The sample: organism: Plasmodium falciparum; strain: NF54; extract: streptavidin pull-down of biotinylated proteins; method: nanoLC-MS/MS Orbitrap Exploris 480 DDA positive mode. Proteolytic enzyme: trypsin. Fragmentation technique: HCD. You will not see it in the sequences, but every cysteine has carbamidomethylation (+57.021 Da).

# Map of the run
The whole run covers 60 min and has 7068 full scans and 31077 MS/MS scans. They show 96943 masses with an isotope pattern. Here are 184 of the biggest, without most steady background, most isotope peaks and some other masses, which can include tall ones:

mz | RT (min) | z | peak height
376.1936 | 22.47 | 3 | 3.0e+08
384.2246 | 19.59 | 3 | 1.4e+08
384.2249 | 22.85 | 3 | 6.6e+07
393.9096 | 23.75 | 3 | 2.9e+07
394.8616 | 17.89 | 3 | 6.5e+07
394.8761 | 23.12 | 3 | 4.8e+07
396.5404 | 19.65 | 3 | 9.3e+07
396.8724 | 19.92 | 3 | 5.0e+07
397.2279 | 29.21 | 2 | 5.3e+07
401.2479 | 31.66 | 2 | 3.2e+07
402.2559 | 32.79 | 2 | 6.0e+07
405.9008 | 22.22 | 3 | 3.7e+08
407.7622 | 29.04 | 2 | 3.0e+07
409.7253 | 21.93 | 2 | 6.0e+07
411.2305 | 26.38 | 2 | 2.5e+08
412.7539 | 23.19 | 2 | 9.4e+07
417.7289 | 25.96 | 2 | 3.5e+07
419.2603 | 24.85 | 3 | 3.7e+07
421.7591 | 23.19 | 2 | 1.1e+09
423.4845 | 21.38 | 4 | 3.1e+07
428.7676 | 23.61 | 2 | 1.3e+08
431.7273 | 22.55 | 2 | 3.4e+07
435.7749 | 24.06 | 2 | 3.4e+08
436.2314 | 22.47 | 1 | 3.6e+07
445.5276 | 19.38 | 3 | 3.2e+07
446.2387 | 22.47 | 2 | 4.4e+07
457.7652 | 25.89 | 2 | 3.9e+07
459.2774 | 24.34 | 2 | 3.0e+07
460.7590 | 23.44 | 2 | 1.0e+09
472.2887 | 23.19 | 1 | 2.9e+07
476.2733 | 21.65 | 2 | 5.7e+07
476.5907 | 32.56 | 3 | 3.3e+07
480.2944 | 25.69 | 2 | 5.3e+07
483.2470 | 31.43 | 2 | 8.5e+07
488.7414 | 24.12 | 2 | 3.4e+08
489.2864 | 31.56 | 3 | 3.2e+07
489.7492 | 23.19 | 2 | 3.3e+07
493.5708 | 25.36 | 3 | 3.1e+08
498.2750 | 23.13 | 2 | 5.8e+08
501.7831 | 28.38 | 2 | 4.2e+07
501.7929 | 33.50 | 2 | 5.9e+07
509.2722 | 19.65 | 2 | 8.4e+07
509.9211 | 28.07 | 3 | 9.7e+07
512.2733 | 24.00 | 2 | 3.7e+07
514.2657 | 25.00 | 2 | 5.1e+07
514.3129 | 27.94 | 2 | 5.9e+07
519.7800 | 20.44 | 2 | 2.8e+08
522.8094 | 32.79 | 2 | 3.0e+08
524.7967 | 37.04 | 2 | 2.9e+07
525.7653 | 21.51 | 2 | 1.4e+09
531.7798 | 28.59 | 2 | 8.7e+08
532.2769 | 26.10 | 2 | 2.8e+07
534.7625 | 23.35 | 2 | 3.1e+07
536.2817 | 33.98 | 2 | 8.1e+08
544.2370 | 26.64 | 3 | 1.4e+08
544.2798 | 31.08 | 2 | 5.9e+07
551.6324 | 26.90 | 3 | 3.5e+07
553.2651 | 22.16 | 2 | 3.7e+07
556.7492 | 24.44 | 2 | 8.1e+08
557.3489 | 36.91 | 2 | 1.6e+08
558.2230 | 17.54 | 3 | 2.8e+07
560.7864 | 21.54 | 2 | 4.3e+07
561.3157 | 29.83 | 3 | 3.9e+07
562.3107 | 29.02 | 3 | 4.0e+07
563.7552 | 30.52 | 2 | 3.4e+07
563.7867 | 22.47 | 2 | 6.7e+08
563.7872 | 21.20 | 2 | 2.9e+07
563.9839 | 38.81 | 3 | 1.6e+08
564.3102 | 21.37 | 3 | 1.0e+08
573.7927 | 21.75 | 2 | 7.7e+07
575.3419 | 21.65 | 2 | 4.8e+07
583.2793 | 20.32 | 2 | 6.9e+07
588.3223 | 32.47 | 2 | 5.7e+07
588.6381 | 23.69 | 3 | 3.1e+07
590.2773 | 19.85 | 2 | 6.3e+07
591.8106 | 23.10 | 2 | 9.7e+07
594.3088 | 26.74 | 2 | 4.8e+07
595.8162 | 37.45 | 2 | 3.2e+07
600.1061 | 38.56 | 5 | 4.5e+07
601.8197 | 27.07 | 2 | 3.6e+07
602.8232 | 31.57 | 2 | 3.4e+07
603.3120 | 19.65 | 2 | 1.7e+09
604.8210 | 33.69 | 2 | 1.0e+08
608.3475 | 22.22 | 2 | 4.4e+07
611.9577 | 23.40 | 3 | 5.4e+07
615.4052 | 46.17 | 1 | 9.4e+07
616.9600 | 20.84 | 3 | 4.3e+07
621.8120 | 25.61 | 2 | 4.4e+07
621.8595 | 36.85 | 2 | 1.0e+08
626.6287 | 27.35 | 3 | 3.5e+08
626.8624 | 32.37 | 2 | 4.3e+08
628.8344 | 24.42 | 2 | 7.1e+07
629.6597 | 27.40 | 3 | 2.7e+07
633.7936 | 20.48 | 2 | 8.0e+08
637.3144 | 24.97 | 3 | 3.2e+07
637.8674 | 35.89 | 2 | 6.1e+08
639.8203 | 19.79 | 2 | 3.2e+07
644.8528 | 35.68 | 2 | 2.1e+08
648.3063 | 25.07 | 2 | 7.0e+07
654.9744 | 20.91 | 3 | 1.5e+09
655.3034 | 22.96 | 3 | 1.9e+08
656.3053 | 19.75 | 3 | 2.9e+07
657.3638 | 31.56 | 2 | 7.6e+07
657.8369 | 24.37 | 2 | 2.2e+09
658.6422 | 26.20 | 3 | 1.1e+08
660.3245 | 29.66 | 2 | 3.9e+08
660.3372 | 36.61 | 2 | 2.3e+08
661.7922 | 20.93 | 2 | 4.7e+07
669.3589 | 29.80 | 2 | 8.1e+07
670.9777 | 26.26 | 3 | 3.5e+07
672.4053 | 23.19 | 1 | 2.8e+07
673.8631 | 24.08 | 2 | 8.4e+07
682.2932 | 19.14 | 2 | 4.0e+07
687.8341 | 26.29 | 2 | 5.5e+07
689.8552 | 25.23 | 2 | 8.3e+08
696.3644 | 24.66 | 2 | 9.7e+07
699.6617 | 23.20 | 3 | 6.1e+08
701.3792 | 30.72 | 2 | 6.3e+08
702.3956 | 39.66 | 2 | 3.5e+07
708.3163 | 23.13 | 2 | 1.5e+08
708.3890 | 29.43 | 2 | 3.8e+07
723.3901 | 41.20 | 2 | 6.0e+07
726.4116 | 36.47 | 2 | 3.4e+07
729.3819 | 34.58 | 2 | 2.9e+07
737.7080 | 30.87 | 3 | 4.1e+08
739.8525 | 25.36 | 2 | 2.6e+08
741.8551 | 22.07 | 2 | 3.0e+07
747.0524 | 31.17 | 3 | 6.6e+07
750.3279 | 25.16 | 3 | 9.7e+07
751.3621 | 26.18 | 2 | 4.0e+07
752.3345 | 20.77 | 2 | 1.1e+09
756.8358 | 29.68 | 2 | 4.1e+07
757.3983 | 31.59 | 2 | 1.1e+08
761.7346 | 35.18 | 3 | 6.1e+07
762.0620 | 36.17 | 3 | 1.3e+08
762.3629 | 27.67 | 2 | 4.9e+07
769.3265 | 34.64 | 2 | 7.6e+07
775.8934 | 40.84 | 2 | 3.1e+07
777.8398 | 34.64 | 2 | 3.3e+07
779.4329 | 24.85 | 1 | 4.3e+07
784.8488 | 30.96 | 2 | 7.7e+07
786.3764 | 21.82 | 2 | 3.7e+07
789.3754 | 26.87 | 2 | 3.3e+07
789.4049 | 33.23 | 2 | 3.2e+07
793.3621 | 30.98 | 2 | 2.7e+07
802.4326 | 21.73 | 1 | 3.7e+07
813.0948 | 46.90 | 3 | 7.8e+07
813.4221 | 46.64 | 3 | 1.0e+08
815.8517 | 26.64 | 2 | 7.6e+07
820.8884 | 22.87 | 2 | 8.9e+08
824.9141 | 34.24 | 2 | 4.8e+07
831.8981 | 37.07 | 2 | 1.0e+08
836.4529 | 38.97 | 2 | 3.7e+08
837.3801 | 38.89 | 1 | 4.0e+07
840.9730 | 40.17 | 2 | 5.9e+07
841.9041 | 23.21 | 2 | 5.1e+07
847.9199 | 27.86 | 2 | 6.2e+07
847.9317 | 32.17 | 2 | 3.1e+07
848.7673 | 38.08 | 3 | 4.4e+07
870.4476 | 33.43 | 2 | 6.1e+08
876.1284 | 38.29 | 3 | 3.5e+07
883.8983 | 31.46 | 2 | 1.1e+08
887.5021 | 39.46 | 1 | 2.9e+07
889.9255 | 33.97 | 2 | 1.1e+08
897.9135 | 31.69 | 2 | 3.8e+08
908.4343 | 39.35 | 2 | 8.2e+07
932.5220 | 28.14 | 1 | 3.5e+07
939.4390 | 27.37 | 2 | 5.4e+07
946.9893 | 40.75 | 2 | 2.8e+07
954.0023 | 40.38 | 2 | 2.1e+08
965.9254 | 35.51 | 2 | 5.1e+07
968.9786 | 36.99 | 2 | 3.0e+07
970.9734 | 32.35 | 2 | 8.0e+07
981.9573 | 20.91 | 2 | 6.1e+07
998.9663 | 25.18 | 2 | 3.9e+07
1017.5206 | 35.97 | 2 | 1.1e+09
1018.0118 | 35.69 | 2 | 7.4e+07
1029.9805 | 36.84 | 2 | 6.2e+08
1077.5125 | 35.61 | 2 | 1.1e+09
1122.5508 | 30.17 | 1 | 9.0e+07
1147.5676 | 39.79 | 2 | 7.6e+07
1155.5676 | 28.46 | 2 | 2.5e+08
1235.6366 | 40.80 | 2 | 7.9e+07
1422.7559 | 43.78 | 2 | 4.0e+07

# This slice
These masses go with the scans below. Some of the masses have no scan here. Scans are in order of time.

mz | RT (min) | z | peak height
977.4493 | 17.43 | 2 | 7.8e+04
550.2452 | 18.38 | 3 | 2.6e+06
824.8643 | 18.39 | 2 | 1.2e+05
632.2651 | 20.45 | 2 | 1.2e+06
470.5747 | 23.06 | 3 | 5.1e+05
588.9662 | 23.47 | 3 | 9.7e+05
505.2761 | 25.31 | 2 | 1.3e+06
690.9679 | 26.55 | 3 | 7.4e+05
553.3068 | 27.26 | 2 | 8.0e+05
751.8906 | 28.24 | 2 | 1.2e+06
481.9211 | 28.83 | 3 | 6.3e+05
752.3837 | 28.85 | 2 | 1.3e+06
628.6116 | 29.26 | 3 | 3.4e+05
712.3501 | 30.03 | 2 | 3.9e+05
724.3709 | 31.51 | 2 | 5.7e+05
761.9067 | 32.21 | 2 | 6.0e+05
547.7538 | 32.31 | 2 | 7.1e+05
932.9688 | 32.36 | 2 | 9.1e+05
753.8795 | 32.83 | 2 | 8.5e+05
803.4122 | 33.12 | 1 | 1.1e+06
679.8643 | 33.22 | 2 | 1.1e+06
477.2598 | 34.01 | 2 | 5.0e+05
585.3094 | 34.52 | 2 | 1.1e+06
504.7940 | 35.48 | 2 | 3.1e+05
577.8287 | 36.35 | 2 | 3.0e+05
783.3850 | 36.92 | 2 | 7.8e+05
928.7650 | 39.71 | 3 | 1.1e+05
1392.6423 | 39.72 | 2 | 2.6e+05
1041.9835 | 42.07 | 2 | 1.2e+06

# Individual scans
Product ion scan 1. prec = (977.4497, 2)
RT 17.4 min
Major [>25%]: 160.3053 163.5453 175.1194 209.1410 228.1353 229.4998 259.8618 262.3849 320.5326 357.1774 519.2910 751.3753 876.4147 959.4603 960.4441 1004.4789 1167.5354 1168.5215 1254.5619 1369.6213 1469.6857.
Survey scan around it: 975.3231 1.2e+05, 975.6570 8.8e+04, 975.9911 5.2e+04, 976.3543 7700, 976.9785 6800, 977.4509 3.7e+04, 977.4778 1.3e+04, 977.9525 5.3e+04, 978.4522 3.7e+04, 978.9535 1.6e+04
Assignments:
175.1194  y(1)+
519.2910  y(5)+
876.4147  y(8)+
1004.4789  y(9)+
1167.5354  y(10)+
1254.5619  y(11)+
1469.6857  y(13)+
228.1353  b(2)+
357.1774  b(3)+
Assignment: INEQTNSYQNQDGSSLR
Certainty: 99%
Not ruled out: nothing close

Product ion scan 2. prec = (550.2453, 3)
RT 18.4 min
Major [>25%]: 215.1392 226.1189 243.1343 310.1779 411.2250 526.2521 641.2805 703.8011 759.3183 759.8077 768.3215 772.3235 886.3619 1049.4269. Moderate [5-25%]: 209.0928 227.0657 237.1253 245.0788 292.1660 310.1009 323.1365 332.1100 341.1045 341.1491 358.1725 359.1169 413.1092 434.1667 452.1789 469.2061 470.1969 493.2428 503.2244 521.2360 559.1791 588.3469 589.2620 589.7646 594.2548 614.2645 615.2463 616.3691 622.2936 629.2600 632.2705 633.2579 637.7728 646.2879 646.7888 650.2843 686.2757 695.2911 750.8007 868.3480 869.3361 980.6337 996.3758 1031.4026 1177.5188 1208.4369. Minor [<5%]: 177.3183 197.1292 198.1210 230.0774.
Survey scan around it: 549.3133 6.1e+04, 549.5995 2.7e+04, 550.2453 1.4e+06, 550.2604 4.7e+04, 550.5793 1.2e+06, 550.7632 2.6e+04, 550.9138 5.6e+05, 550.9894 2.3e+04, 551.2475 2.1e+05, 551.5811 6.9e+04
Assignments:
310.1779  y(2)+
411.2250  y(3)+
526.2521  y(4)+
641.2805  y(5)+
772.3235  y(6)+
886.3619  y(7)+
1049.4269  y(8)+
1177.5188  y(9)+
589.2620  y(9)++
646.2879  y(10)++
703.8011  y(11)++
768.3215  y(12)++
243.1343  b(2)+
292.1660  y(2)-H2O+
868.3480  y(7)-H2O+
869.3361  y(7)-NH3+
637.7728  y(10)-NH3++
695.2911  y(11)-NH3++
759.3183  y(12)-H2O++
759.8077  y(12)-NH3++
215.1392  a(2)+
227.0657  internal ED-H2O
230.0774  internal DN
245.0788  internal ED
332.1100  internal DDT
358.1725  internal DNK
521.2360  internal DNKY
589.7646  y(9)++ 13C
646.7888  y(10)++ 13C
Assignment: IEDNKYNMDDTYK
Certainty: 99%
Not ruled out: nothing close

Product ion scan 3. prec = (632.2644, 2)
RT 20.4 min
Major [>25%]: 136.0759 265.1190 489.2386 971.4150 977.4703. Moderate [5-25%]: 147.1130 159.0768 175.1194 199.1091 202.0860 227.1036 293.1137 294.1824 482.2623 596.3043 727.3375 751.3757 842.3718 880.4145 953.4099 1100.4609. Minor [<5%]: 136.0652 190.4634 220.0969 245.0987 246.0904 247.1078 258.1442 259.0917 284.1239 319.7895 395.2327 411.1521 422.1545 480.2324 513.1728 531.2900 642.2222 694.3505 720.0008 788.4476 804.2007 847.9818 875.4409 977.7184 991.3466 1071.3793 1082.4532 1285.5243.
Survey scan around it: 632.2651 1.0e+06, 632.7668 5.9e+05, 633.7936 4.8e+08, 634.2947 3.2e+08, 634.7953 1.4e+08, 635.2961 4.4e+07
Assignments:
147.1130  y(1)+
294.1824  y(2)+
395.2327  y(3)+
482.2623  y(4)+
596.3043  y(5)+
842.3718  y(7)+
971.4150  y(8)+
1100.4609  y(9)+
293.1137  b(2)+
422.1545  b(3)+
953.4099  y(8)-H2O+
1082.4532  y(9)-H2O+
265.1190  a(2)+
246.0904  internal MN
259.0917  internal EE
136.0759  imm Y
Assignment: YEEDMNSTFK
Certainty: 99%
Not ruled out: nothing close

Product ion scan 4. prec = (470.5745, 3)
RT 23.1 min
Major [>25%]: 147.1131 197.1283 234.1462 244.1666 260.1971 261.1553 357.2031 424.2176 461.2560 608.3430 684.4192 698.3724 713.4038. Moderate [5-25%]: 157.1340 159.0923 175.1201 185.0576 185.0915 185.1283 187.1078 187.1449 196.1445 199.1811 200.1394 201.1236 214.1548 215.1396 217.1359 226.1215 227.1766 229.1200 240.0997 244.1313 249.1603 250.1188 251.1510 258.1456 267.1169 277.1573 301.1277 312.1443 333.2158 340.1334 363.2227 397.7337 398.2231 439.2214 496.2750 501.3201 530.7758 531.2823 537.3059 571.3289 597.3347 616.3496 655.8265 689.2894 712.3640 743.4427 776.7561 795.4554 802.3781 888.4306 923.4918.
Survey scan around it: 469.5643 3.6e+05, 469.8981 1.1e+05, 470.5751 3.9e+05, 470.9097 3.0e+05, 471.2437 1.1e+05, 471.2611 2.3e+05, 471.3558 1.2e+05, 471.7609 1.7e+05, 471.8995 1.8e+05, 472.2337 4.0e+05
Assignments:
147.1131  y(1)+
261.1553  y(2)+
424.2176  y(3)+
537.3059  y(4)+
608.3430  y(5)+
923.4918  y(8)+
530.7758  y(9)++
655.8265  y(11)++
187.1078  b(2)+
689.2894  b(6)+
802.3781  b(7)+
244.1313  y(2)-NH3+
531.2823  y(9)++ 13C
Assignment: VSYHN(+0.98)SIALYNK
Certainty: 98%
Not ruled out: nothing close

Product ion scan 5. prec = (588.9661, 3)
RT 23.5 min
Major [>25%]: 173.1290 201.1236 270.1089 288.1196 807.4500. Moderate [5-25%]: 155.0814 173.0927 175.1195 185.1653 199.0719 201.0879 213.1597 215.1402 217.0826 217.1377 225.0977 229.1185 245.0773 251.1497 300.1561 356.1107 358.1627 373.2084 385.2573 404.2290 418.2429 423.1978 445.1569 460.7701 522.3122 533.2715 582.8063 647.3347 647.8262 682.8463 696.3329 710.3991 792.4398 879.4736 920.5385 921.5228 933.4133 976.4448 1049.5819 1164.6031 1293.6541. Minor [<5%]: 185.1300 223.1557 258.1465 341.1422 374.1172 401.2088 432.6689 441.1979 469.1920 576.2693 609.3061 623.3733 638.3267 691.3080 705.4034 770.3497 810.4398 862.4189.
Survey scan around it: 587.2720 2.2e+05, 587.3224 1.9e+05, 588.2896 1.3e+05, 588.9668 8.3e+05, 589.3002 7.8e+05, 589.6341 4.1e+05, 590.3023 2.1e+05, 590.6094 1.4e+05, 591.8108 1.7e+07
Assignments:
175.1195  y(1)+
385.2573  y(3)+
522.3122  y(4)+
623.3733  y(5)+
710.3991  y(6)+
807.4500  y(7)+
404.2290  y(7)++
920.5385  y(8)+
460.7701  y(8)++
1049.5819  y(9)+
1164.6031  y(10)+
582.8063  y(10)++
1293.6541  y(11)+
647.3347  y(11)++
682.8463  y(12)++
173.0927  b(2)+
288.1196  b(3)+
401.2088  b(4)+
638.3267  y(11)-H2O++
155.0814  b(2)-H2O+
270.1089  b(3)-H2O+
373.2084  a(4)+
185.1300  internal IA
199.0719  internal TD-H2O
201.0879  internal AE
201.1236  internal DI-CO
217.0826  internal TD
229.1185  internal DI
245.0773  internal EN(+0.98)
300.1561  internal DIA
358.1627  internal N(+0.98)EL
423.1978  internal PSTH
445.1569  internal AEN(+0.98)E
Assignment: ATDIAEN(+0.98)ELPSTHPIR
Certainty: 99%
Not ruled out: nothing close

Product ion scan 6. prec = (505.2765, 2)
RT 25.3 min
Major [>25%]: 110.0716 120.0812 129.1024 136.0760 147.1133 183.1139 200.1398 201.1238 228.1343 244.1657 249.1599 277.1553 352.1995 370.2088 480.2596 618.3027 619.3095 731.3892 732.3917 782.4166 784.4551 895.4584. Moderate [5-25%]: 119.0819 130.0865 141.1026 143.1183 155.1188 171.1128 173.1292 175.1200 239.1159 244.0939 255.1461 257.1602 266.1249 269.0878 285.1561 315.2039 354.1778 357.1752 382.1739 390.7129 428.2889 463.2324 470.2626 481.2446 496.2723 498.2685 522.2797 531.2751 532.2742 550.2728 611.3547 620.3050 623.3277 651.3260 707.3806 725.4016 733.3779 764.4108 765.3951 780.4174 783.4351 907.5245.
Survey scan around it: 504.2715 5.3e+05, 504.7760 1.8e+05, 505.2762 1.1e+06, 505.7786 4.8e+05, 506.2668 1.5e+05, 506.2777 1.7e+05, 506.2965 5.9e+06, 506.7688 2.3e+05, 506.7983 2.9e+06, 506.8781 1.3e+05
Assignments:
370.2088  y(3)+
498.2685  y(4)+
611.3547  y(5)+
725.4016  y(6)+
782.4166  y(7)+
228.1343  b(3)+
285.1561  b(4)+
352.1995  y(3)-H2O+
480.2596  y(4)-H2O+
481.2446  y(4)-NH3+
707.3806  y(6)-H2O+
764.4108  y(7)-H2O+
765.3951  y(7)-NH3+
382.1739  b(5)-NH3+
200.1398  a(3)+
257.1602  a(4)+
496.2723  precursor-H2O++
110.0716  imm H
Assignment: GGIGNIQHTL
Certainty: 99%
Not ruled out: nothing close

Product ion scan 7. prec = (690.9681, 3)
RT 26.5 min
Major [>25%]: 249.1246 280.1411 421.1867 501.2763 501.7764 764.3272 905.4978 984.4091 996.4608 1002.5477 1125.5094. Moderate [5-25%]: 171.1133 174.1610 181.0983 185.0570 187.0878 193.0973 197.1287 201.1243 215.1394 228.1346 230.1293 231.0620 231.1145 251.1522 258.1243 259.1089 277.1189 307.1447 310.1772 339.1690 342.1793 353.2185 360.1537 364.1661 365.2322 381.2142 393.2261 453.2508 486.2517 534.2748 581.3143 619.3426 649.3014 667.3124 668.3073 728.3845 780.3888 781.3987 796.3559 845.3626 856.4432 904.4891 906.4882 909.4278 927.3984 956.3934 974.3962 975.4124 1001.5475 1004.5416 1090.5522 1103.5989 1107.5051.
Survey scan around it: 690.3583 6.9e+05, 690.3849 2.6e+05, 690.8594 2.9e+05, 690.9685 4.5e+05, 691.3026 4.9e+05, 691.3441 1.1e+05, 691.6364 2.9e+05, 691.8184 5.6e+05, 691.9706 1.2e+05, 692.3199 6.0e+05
Assignments:
307.1447  y(2)+
364.1661  y(3)+
421.1867  y(4)+
534.2748  y(5)+
649.3014  y(6)+
764.3272  y(7)+
927.3984  y(8)+
984.4091  y(9)+
231.0620  b(2)+
845.3626  b(7)+
974.3962  b(8)+
956.3934  b(8)-H2O+
228.1346  internal IGG
Assignment: DDEEKLDEIGYDDIGGCK
Certainty: 99%
Not ruled out: nothing close

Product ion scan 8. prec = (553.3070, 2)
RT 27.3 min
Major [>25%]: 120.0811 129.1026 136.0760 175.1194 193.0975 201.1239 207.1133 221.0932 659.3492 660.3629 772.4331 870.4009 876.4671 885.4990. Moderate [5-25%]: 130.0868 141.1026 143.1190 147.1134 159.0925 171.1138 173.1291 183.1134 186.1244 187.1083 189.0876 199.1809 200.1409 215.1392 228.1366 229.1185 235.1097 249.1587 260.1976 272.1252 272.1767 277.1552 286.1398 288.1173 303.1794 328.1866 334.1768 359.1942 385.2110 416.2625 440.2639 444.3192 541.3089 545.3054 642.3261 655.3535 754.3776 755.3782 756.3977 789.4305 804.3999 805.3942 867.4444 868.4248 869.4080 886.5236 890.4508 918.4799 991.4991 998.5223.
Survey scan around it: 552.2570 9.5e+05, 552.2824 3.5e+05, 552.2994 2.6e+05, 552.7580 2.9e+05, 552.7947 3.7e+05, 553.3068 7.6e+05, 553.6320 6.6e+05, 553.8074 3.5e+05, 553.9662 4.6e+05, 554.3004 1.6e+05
Assignments:
175.1194  y(1)+
303.1794  y(2)+
416.2625  y(3)+
545.3054  y(4)+
659.3492  y(5)+
772.4331  y(6)+
221.0932  b(2)+
334.1768  b(3)+
642.3261  y(5)-NH3+
193.0975  a(2)+
136.0760  imm Y
Assignment: GYIINELQR
Certainty: 99%
Not ruled out: nothing close
Another precursor seems to contribute: IGDVIYIETNTGHVK, 3+, precursor 553.63. Ions: y(1)+ 147.1134, b(2)+ 171.1138, b(3)+ 286.1398, b(4)+ 385.2110, y(4)+ 440.2639, y(5)+ 541.3089, y(6)+ 655.3535, y(7)+ 756.3977, y(9)+ 998.5223

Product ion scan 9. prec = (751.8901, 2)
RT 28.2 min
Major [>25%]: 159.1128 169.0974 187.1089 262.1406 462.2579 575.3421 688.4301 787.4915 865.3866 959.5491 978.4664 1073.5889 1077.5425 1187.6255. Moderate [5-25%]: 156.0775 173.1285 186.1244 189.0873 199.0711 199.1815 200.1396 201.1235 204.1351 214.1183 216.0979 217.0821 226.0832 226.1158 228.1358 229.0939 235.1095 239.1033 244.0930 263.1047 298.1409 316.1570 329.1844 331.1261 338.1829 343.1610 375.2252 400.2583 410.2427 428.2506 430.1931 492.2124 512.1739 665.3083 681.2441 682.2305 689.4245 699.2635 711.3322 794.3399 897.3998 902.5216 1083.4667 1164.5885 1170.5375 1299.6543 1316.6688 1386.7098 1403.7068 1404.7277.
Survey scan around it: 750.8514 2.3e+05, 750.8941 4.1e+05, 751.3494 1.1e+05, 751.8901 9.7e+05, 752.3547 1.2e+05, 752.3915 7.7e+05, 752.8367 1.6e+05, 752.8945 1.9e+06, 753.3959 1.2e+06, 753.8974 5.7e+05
Assignments:
262.1406  y(2)+
375.2252  y(3)+
462.2579  y(4)+
575.3421  y(5)+
688.4301  y(6)+
787.4915  y(7)+
902.5216  y(8)+
959.5491  y(9)+
1073.5889  y(10)+
1187.6255  y(11)+
1316.6688  y(12)+
1403.7068  y(13)+
187.1089  b(2)+
430.1931  b(4)+
1299.6543  y(12)-NH3+
169.0974  b(2)-H2O+
298.1409  b(3)-H2O+
699.2635  b(7)-NH3+
159.1128  a(2)+
173.1285  internal LS-CO
189.0873  internal SE-CO
199.0711  internal SE-H2O
201.1235  internal LS
216.0979  internal EN-CO
217.0821  internal SE
226.0832  internal EN-H2O
229.0939  internal NN
244.0930  internal EN
331.1261  internal SEN
Assignment: VSENNGDVILSIDK
Certainty: 99%
Not ruled out: nothing close

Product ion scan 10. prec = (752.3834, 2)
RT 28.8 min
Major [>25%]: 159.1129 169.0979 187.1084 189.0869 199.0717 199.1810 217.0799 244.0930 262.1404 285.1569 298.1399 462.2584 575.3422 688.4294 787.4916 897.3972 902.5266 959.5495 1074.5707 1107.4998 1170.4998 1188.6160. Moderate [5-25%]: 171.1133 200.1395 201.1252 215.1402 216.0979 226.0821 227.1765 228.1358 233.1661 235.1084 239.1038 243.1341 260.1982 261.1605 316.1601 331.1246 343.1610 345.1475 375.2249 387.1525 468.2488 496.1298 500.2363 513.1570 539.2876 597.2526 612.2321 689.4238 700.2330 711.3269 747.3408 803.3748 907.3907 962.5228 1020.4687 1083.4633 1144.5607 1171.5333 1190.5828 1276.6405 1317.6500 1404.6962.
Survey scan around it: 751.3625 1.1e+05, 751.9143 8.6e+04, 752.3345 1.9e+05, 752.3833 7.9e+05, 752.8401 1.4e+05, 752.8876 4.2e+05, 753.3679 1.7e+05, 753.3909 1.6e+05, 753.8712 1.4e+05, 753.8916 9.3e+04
Against scan 9, the neutral mass is about 0.99 Da heavier. Shared peaks include that scan's y(2)+, y(3)+, y(4)+, y(5)+, y(6)+, y(7)+, y(8)+ and y(9)+. Shifted by that mass: that scan's y(10)+ to 1074.5707, y(11)+ to 1188.6160, y(12)+ to 1317.6500, y(13)+ to 1404.6962.
Assignments:
262.1404  y(2)+
375.2249  y(3)+
462.2584  y(4)+
575.3422  y(5)+
688.4294  y(6)+
787.4916  y(7)+
902.5266  y(8)+
959.5495  y(9)+
1074.5707  y(10)+
1188.6160  y(11)+
1317.6500  y(12)+
1404.6962  y(13)+
187.1084  b(2)+
169.0979  b(2)-H2O+
298.1399  b(3)-H2O+
159.1129  a(2)+
199.1810  internal IL-CO
201.1252  internal LS
216.0979  internal EN-CO
226.0821  internal EN-H2O
227.1765  internal IL
244.0930  internal EN
331.1246  internal SEN
387.1525  internal N(+0.98)GDV
Assignment: VSENN(+0.98)GDVILSIDK
Certainty: 98%
Not ruled out: nothing close

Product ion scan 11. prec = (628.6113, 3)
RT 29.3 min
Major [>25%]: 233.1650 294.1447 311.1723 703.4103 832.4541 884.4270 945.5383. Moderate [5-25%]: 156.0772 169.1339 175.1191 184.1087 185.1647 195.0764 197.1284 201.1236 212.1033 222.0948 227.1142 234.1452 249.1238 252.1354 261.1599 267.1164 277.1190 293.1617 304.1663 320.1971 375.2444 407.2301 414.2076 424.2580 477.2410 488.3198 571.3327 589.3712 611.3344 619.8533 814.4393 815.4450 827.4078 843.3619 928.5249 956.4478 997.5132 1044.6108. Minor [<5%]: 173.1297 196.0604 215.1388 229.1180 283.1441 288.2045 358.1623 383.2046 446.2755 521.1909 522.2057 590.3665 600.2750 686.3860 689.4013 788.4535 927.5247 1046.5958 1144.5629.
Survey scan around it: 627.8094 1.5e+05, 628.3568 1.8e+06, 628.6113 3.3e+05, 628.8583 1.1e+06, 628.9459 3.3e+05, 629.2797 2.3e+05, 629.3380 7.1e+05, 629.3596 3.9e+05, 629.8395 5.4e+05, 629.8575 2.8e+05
Assignments:
234.1452  y(2)+
600.2750  y(5)+
843.3619  y(7)+
956.4478  y(8)+
267.1164  a(2)+
Assignment: MYFEEDILNEHNDSK
Certainty: 90%
Not ruled out: nothing close

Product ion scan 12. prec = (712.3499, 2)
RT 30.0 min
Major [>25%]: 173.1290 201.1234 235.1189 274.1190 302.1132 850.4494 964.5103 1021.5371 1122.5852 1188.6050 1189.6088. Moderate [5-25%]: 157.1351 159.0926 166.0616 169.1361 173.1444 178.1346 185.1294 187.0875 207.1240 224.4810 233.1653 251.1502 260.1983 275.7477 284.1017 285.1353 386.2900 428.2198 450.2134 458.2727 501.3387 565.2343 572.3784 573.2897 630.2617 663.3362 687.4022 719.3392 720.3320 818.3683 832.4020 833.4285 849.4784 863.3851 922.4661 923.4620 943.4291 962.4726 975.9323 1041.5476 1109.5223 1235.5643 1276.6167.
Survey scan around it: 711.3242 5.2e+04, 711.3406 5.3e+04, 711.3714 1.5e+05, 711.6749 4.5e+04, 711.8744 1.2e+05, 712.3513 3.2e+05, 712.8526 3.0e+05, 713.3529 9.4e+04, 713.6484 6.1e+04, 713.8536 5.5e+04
Assignments:
260.1983  y(2)+
501.3387  y(4)+
572.3784  y(5)+
687.4022  y(6)+
964.5103  y(8)+
1021.5371  y(9)+
1122.5852  y(10)+
302.1132  b(2)+
833.4285  y(7)-NH3+
284.1017  b(2)-H2O+
274.1190  a(2)+
159.0926  imm W
Assignment: DWTGNYN(+0.98)AQLLK
Certainty: 65%
Not ruled out: DWTGN(+0.98)YNAQLLK 30%

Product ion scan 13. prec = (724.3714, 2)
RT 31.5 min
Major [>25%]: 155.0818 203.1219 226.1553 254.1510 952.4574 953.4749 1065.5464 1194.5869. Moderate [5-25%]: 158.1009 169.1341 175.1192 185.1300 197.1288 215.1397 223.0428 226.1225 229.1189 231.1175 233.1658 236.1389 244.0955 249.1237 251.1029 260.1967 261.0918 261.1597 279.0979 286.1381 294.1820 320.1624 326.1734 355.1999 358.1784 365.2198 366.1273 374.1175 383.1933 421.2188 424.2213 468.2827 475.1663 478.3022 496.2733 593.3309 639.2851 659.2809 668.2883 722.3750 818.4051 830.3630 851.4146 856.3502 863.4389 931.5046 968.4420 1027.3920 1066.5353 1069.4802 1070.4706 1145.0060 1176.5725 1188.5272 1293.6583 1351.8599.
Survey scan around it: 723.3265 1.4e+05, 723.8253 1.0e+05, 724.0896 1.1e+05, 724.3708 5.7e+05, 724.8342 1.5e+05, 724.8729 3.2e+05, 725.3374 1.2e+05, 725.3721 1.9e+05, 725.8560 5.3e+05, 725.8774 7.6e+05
Assignments:
294.1820  y(2)+
365.2198  y(3)+
478.3022  y(4)+
593.3309  y(5)+
722.3750  y(6)+
851.4146  y(7)+
952.4574  y(8)+
1065.5464  y(9)+
1194.5869  y(10)+
1293.6583  y(11)+
155.0818  b(2)+
254.1510  b(3)+
383.1933  b(4)+
496.2733  b(5)+
1176.5725  y(10)-H2O+
236.1389  b(3)-H2O+
226.1553  a(3)+
355.1999  a(4)+
468.2827  a(5)+
169.1341  internal PV-CO
185.1300  internal IA
197.1288  internal PV
215.1397  internal LT
229.1189  internal VE
326.1734  internal PVE
374.1175  internal EED
475.1663  internal TEED
Assignment: GPVELTEEDIAFK
Certainty: 99%
Not ruled out: nothing close

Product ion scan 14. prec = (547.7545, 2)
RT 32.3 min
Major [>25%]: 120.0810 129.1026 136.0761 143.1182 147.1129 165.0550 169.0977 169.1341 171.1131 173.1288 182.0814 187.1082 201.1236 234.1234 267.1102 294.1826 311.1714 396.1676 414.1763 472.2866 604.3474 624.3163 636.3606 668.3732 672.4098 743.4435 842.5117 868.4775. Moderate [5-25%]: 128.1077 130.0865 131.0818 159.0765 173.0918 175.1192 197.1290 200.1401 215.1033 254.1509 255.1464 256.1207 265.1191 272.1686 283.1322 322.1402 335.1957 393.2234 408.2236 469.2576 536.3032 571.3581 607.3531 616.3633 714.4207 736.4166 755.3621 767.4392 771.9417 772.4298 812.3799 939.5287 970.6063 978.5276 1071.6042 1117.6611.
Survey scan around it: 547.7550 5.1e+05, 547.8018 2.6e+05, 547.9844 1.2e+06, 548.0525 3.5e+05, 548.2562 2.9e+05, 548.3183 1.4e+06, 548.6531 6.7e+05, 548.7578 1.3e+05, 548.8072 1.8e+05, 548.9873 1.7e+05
Assignments:
182.0814  y(1)+
283.1322  y(2)+
267.1102  b(2)+
414.1763  b(3)+
256.1207  b(4)++
624.3163  b(5)+
755.3621  b(6)+
812.3799  b(7)+
265.1191  y(2)-H2O+
322.1402  y(3)-H2O+
396.1676  b(3)-H2O+
120.0810  imm F
136.0761  imm Y
Assignment: HEFPLMGTY
Certainty: 99%
Not ruled out: nothing close

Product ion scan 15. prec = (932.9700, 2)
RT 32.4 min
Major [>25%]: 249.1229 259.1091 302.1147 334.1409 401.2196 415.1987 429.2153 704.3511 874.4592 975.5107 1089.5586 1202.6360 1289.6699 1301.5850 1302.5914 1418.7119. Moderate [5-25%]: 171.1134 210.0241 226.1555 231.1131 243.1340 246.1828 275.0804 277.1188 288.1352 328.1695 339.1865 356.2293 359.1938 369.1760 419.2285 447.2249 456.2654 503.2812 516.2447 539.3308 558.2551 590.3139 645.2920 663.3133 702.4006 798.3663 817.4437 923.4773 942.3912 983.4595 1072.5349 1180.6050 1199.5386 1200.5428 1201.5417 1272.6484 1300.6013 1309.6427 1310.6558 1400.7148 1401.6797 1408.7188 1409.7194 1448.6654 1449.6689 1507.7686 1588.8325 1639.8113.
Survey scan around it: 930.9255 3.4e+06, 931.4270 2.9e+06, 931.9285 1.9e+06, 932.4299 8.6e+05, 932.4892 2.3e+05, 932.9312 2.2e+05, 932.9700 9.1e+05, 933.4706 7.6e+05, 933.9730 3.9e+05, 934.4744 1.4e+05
Assignments:
246.1828  y(2)+
503.2812  y(4)+
590.3139  y(5)+
704.3511  y(6)+
817.4437  y(7)+
874.4592  y(8)+
975.5107  y(9)+
1089.5586  y(10)+
1202.6360  y(11)+
1289.6699  y(12)+
1418.7119  y(13)+
1588.8325  y(15)+
277.1188  b(2)+
334.1409  b(3)+
447.2249  b(4)+
356.2293  y(3)-H2O+
1072.5349  y(10)-NH3+
1272.6484  y(12)-NH3+
1400.7148  y(13)-H2O+
1401.6797  y(13)-NH3+
259.1091  b(2)-H2O+
429.2153  b(4)-H2O+
558.2551  b(5)-H2O+
645.2920  b(6)-H2O+
249.1229  a(2)+
419.2285  a(4)+
171.1134  internal GL
243.1340  internal LE
Assignment: EFGLESINTGLNSEQVK
Certainty: 99%
Not ruled out: nothing close

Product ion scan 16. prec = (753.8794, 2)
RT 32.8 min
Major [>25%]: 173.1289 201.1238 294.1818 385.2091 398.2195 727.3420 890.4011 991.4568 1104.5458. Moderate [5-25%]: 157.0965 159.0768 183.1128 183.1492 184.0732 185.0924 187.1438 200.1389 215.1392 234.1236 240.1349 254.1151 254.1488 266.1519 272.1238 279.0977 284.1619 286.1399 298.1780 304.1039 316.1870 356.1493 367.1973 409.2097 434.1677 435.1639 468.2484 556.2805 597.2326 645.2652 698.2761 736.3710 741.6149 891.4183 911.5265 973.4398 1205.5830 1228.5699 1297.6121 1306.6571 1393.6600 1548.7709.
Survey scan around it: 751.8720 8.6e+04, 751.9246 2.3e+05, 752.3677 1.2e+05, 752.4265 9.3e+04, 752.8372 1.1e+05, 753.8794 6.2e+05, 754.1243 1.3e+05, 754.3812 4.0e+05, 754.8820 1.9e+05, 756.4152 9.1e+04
Assignments:
294.1818  y(2)+
409.2097  y(3)+
556.2805  y(4)+
727.3420  y(6)+
890.4011  y(7)+
991.4568  y(8)+
1104.5458  y(9)+
1205.5830  y(10)+
1306.6571  y(11)+
1393.6600  y(12)+
201.1238  b(2)+
973.4398  y(8)-H2O+
183.1128  b(2)-H2O+
284.1619  b(3)-H2O+
385.2091  b(4)-H2O+
173.1289  a(2)+
187.1438  internal TL-CO
215.1392  internal TL
298.1780  internal TTL-H2O
316.1870  internal TTL
434.1677  internal GNFD
Assignment: ISTTLTYGNFDFK
Certainty: 99%
Not ruled out: nothing close

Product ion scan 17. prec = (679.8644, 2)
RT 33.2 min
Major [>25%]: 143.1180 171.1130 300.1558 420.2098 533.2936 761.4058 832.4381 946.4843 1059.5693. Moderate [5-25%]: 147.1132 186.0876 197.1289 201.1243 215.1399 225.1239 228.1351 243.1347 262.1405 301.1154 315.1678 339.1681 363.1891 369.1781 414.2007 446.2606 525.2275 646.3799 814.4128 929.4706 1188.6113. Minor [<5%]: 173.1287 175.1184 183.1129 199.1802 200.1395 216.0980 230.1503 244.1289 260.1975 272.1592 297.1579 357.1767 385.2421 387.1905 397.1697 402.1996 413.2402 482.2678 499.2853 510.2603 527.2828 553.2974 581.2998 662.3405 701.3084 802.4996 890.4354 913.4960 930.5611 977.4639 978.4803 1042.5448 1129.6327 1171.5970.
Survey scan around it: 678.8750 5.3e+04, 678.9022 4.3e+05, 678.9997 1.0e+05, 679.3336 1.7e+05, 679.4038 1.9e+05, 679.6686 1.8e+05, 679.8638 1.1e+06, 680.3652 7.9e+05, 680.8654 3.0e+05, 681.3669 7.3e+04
Assignments:
147.1132  y(1)+
262.1405  y(2)+
363.1891  y(3)+
420.2098  y(4)+
533.2936  y(5)+
646.3799  y(6)+
761.4058  y(7)+
832.4381  y(8)+
946.4843  y(9)+
1059.5693  y(10)+
1188.6113  y(11)+
171.1130  b(2)+
300.1558  b(3)+
413.2402  b(4)+
527.2828  b(5)+
244.1289  y(2)-H2O+
402.1996  y(4)-H2O+
1042.5448  y(10)-NH3+
510.2603  b(5)-NH3+
581.2998  b(6)-NH3+
143.1180  a(2)+
272.1592  a(3)+
385.2421  a(4)+
499.2853  a(5)+
186.0876  internal NA
200.1395  internal LN-CO
215.1399  internal LE-CO
225.1239  internal LE-H2O
228.1351  internal LN
243.1347  internal LE
301.1154  internal NAD
339.1681  internal ELN-H2O
357.1767  internal ELN
387.1905  internal LGTD
414.2007  internal LNAD
Assignment: GLELNADILGTDK
Certainty: 99%
Not ruled out: nothing close

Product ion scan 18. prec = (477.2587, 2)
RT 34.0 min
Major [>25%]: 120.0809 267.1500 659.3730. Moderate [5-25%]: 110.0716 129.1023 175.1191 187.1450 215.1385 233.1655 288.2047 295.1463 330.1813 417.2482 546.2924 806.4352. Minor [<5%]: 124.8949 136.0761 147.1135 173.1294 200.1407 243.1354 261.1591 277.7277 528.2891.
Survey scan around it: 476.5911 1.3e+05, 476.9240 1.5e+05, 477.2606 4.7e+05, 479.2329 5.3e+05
Assignments:
175.1191  y(1)+
288.2047  y(2)+
417.2482  y(3)+
546.2924  y(4)+
659.3730  y(5)+
295.1463  b(2)+
267.1500  a(2)+
215.1385  internal LE-CO
233.1655  internal FL-CO
243.1354  internal LE
261.1591  internal FL
120.0809  imm F
Assignment: FFLEELR
Certainty: 99%
Not ruled out: nothing close

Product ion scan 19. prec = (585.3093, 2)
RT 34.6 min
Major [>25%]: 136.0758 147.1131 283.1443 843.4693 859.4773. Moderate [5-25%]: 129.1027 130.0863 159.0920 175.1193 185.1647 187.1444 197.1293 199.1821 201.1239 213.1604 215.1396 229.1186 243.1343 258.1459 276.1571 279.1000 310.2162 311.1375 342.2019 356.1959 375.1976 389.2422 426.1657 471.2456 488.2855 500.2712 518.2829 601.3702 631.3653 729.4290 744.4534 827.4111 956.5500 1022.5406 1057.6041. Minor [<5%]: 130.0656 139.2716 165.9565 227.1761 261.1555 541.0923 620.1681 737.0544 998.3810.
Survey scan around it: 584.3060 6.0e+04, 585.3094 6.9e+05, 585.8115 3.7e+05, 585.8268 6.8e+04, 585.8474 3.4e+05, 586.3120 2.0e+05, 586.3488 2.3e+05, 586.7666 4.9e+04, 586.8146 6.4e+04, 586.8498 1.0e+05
Assignments:
147.1131  y(1)+
276.1571  y(2)+
389.2422  y(3)+
518.2829  y(4)+
631.3653  y(5)+
744.4534  y(6)+
859.4773  y(7)+
1022.5406  y(8)+
311.1375  b(2)+
426.1657  b(3)+
129.1027  y(1)-H2O+
130.0863  y(1)-NH3+
258.1459  y(2)-H2O+
500.2712  y(4)-H2O+
283.1443  a(2)+
199.1821  internal LI-CO
201.1239  internal DL-CO
215.1396  internal IE-CO
227.1761  internal LI
229.1186  internal DL
243.1343  internal IE
279.1000  internal YD
342.2019  internal DLI
471.2456  internal DLIE
136.0758  imm Y
Assignment: FYDLIELEK
Certainty: 99%
Not ruled out: nothing close

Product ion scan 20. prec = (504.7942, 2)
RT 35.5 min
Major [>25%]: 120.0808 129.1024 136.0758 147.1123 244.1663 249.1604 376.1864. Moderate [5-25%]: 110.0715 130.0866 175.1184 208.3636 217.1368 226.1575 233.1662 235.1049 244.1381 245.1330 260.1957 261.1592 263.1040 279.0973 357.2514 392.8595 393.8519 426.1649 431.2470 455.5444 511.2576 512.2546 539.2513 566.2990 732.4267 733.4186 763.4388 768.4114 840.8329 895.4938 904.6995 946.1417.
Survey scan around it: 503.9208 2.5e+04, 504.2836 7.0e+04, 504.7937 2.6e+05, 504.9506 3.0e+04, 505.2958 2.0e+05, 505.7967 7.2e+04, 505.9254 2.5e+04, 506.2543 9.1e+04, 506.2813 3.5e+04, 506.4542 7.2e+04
Assignments:
147.1123  y(1)+
244.1663  y(2)+
357.2514  y(3)+
732.4267  y(6)+
895.4938  y(7)+
539.2513  b(4)+
129.1024  y(1)-H2O+
130.0866  y(1)-NH3+
226.1575  y(2)-H2O+
249.1604  a(2)+
511.2576  a(4)+
233.1662  internal FL-CO
261.1592  internal FL
263.1040  internal DF
279.0973  internal YD
376.1864  internal DFL
426.1649  internal YDF
120.0808  imm F
136.0758  imm Y
Assignment: IYDFLIPK
Certainty: 99%
Not ruled out: nothing close

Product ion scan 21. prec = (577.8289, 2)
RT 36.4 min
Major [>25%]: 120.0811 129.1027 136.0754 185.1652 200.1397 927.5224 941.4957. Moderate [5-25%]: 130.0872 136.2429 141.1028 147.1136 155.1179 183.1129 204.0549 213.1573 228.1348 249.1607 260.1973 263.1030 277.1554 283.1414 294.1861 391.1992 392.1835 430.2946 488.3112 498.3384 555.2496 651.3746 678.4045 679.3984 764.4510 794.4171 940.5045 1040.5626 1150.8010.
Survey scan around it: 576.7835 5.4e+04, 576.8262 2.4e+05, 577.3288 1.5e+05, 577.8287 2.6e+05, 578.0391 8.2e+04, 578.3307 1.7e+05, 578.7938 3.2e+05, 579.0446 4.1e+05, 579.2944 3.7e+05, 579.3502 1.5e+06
Assignments:
147.1136  y(1)+
260.1973  y(2)+
488.3112  y(4)+
651.3746  y(5)+
764.4510  y(6)+
927.5224  y(7)+
228.1348  b(2)+
391.1992  b(3)+
129.1027  y(1)-H2O+
130.0872  y(1)-NH3+
200.1397  a(2)+
249.1607  internal IY-CO
277.1554  internal IY
392.1835  internal IYD
555.2496  internal YIYD
136.0754  imm Y
Assignment: NIYIYDIIK
Certainty: 99%
Not ruled out: nothing close

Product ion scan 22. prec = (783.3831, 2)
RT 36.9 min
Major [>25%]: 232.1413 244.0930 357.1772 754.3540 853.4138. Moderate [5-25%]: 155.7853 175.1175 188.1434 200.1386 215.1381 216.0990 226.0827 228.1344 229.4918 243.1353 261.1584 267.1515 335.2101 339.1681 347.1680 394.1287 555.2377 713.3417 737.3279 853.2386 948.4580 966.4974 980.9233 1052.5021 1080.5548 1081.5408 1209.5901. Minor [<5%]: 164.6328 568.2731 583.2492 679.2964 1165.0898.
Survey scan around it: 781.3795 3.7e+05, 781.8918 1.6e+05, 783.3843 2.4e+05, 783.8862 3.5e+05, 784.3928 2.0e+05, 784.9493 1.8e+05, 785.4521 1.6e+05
Assignments:
175.1175  y(1)+
232.1413  y(2)+
347.1680  y(3)+
754.3540  y(6)+
853.4138  y(7)+
966.4974  y(8)+
1080.5548  y(9)+
1209.5901  y(10)+
244.0930  b(2)+
357.1772  b(3)+
713.3417  b(6)+
737.3279  y(6)-NH3+
226.0827  b(2)-H2O+
339.1681  b(3)-H2O+
216.0990  a(2)+
200.1386  internal NL-CO
215.1381  internal EL-CO
228.1344  internal NL
243.1353  internal EL
Assignment: NELENLVPYFN(+0.98)GR
Certainty: 99%
Not ruled out: nothing close

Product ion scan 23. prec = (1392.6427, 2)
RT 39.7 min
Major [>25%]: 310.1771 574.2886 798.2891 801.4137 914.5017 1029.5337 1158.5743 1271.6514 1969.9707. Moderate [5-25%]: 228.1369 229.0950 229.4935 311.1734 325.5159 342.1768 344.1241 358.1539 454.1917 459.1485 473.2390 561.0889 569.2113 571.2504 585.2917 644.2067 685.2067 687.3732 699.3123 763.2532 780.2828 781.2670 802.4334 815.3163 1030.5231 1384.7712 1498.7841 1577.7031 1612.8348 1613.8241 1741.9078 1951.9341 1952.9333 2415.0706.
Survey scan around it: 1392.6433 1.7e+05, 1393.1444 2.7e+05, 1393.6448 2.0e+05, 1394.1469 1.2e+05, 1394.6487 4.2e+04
Assignments:
310.1771  y(2)+
473.2390  y(3)+
574.2886  y(4)+
687.3732  y(5)+
801.4137  y(6)+
914.5017  y(7)+
1029.5337  y(8)+
1158.5743  y(9)+
1271.6514  y(10)+
1498.7841  y(12)+
1612.8348  y(13)+
1969.9707  y(16)+
228.1369  b(2)+
342.1768  b(3)+
571.2504  b(5)+
815.3163  b(7)+
1951.9341  y(16)-H2O+
1952.9333  y(16)-NH3+
798.2891  b(7)-NH3+
229.0950  internal NN
344.1241  internal NND
459.1485  internal NNDD
699.3123  internal PMENNL
Assignment: LNNNDDEPMENNLLEDINITYYK
Certainty: 99%
Not ruled out: nothing close

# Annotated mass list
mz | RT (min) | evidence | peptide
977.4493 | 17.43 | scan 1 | INEQTNSYQNQDGSSLR
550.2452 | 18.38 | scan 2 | IEDNKYNMDDTYK
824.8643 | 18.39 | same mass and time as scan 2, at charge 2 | IEDNKYNMDDTYK
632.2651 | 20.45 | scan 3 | YEEDMNSTFK
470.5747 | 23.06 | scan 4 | VSYHN(+0.98)SIALYNK
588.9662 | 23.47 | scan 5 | ATDIAEN(+0.98)ELPSTHPIR
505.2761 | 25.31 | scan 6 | GGIGNIQHTL
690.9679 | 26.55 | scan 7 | DDEEKLDEIGYDDIGGCK
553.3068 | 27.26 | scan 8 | GYIINELQR
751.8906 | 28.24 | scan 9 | VSENNGDVILSIDK
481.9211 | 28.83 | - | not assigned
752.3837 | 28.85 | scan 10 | VSENN(+0.98)GDVILSIDK
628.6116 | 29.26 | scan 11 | MYFEEDILNEHNDSK
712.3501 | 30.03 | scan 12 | DWTGNYN(+0.98)AQLLK (site uncertain)
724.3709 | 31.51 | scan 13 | GPVELTEEDIAFK
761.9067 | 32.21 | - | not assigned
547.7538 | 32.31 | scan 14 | HEFPLMGTY
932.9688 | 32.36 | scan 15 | EFGLESINTGLNSEQVK
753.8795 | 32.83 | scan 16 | ISTTLTYGNFDFK
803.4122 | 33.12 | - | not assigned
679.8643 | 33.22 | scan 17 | GLELNADILGTDK
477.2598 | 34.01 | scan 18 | FFLEELR
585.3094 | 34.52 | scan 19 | FYDLIELEK
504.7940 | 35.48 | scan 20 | IYDFLIPK
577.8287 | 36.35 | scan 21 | NIYIYDIIK
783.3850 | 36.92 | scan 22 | NELENLVPYFN(+0.98)GR
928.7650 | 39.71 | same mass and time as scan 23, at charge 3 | LNNNDDEPMENNLLEDINITYYK
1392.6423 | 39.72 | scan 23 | LNNNDDEPMENNLLEDINITYYK
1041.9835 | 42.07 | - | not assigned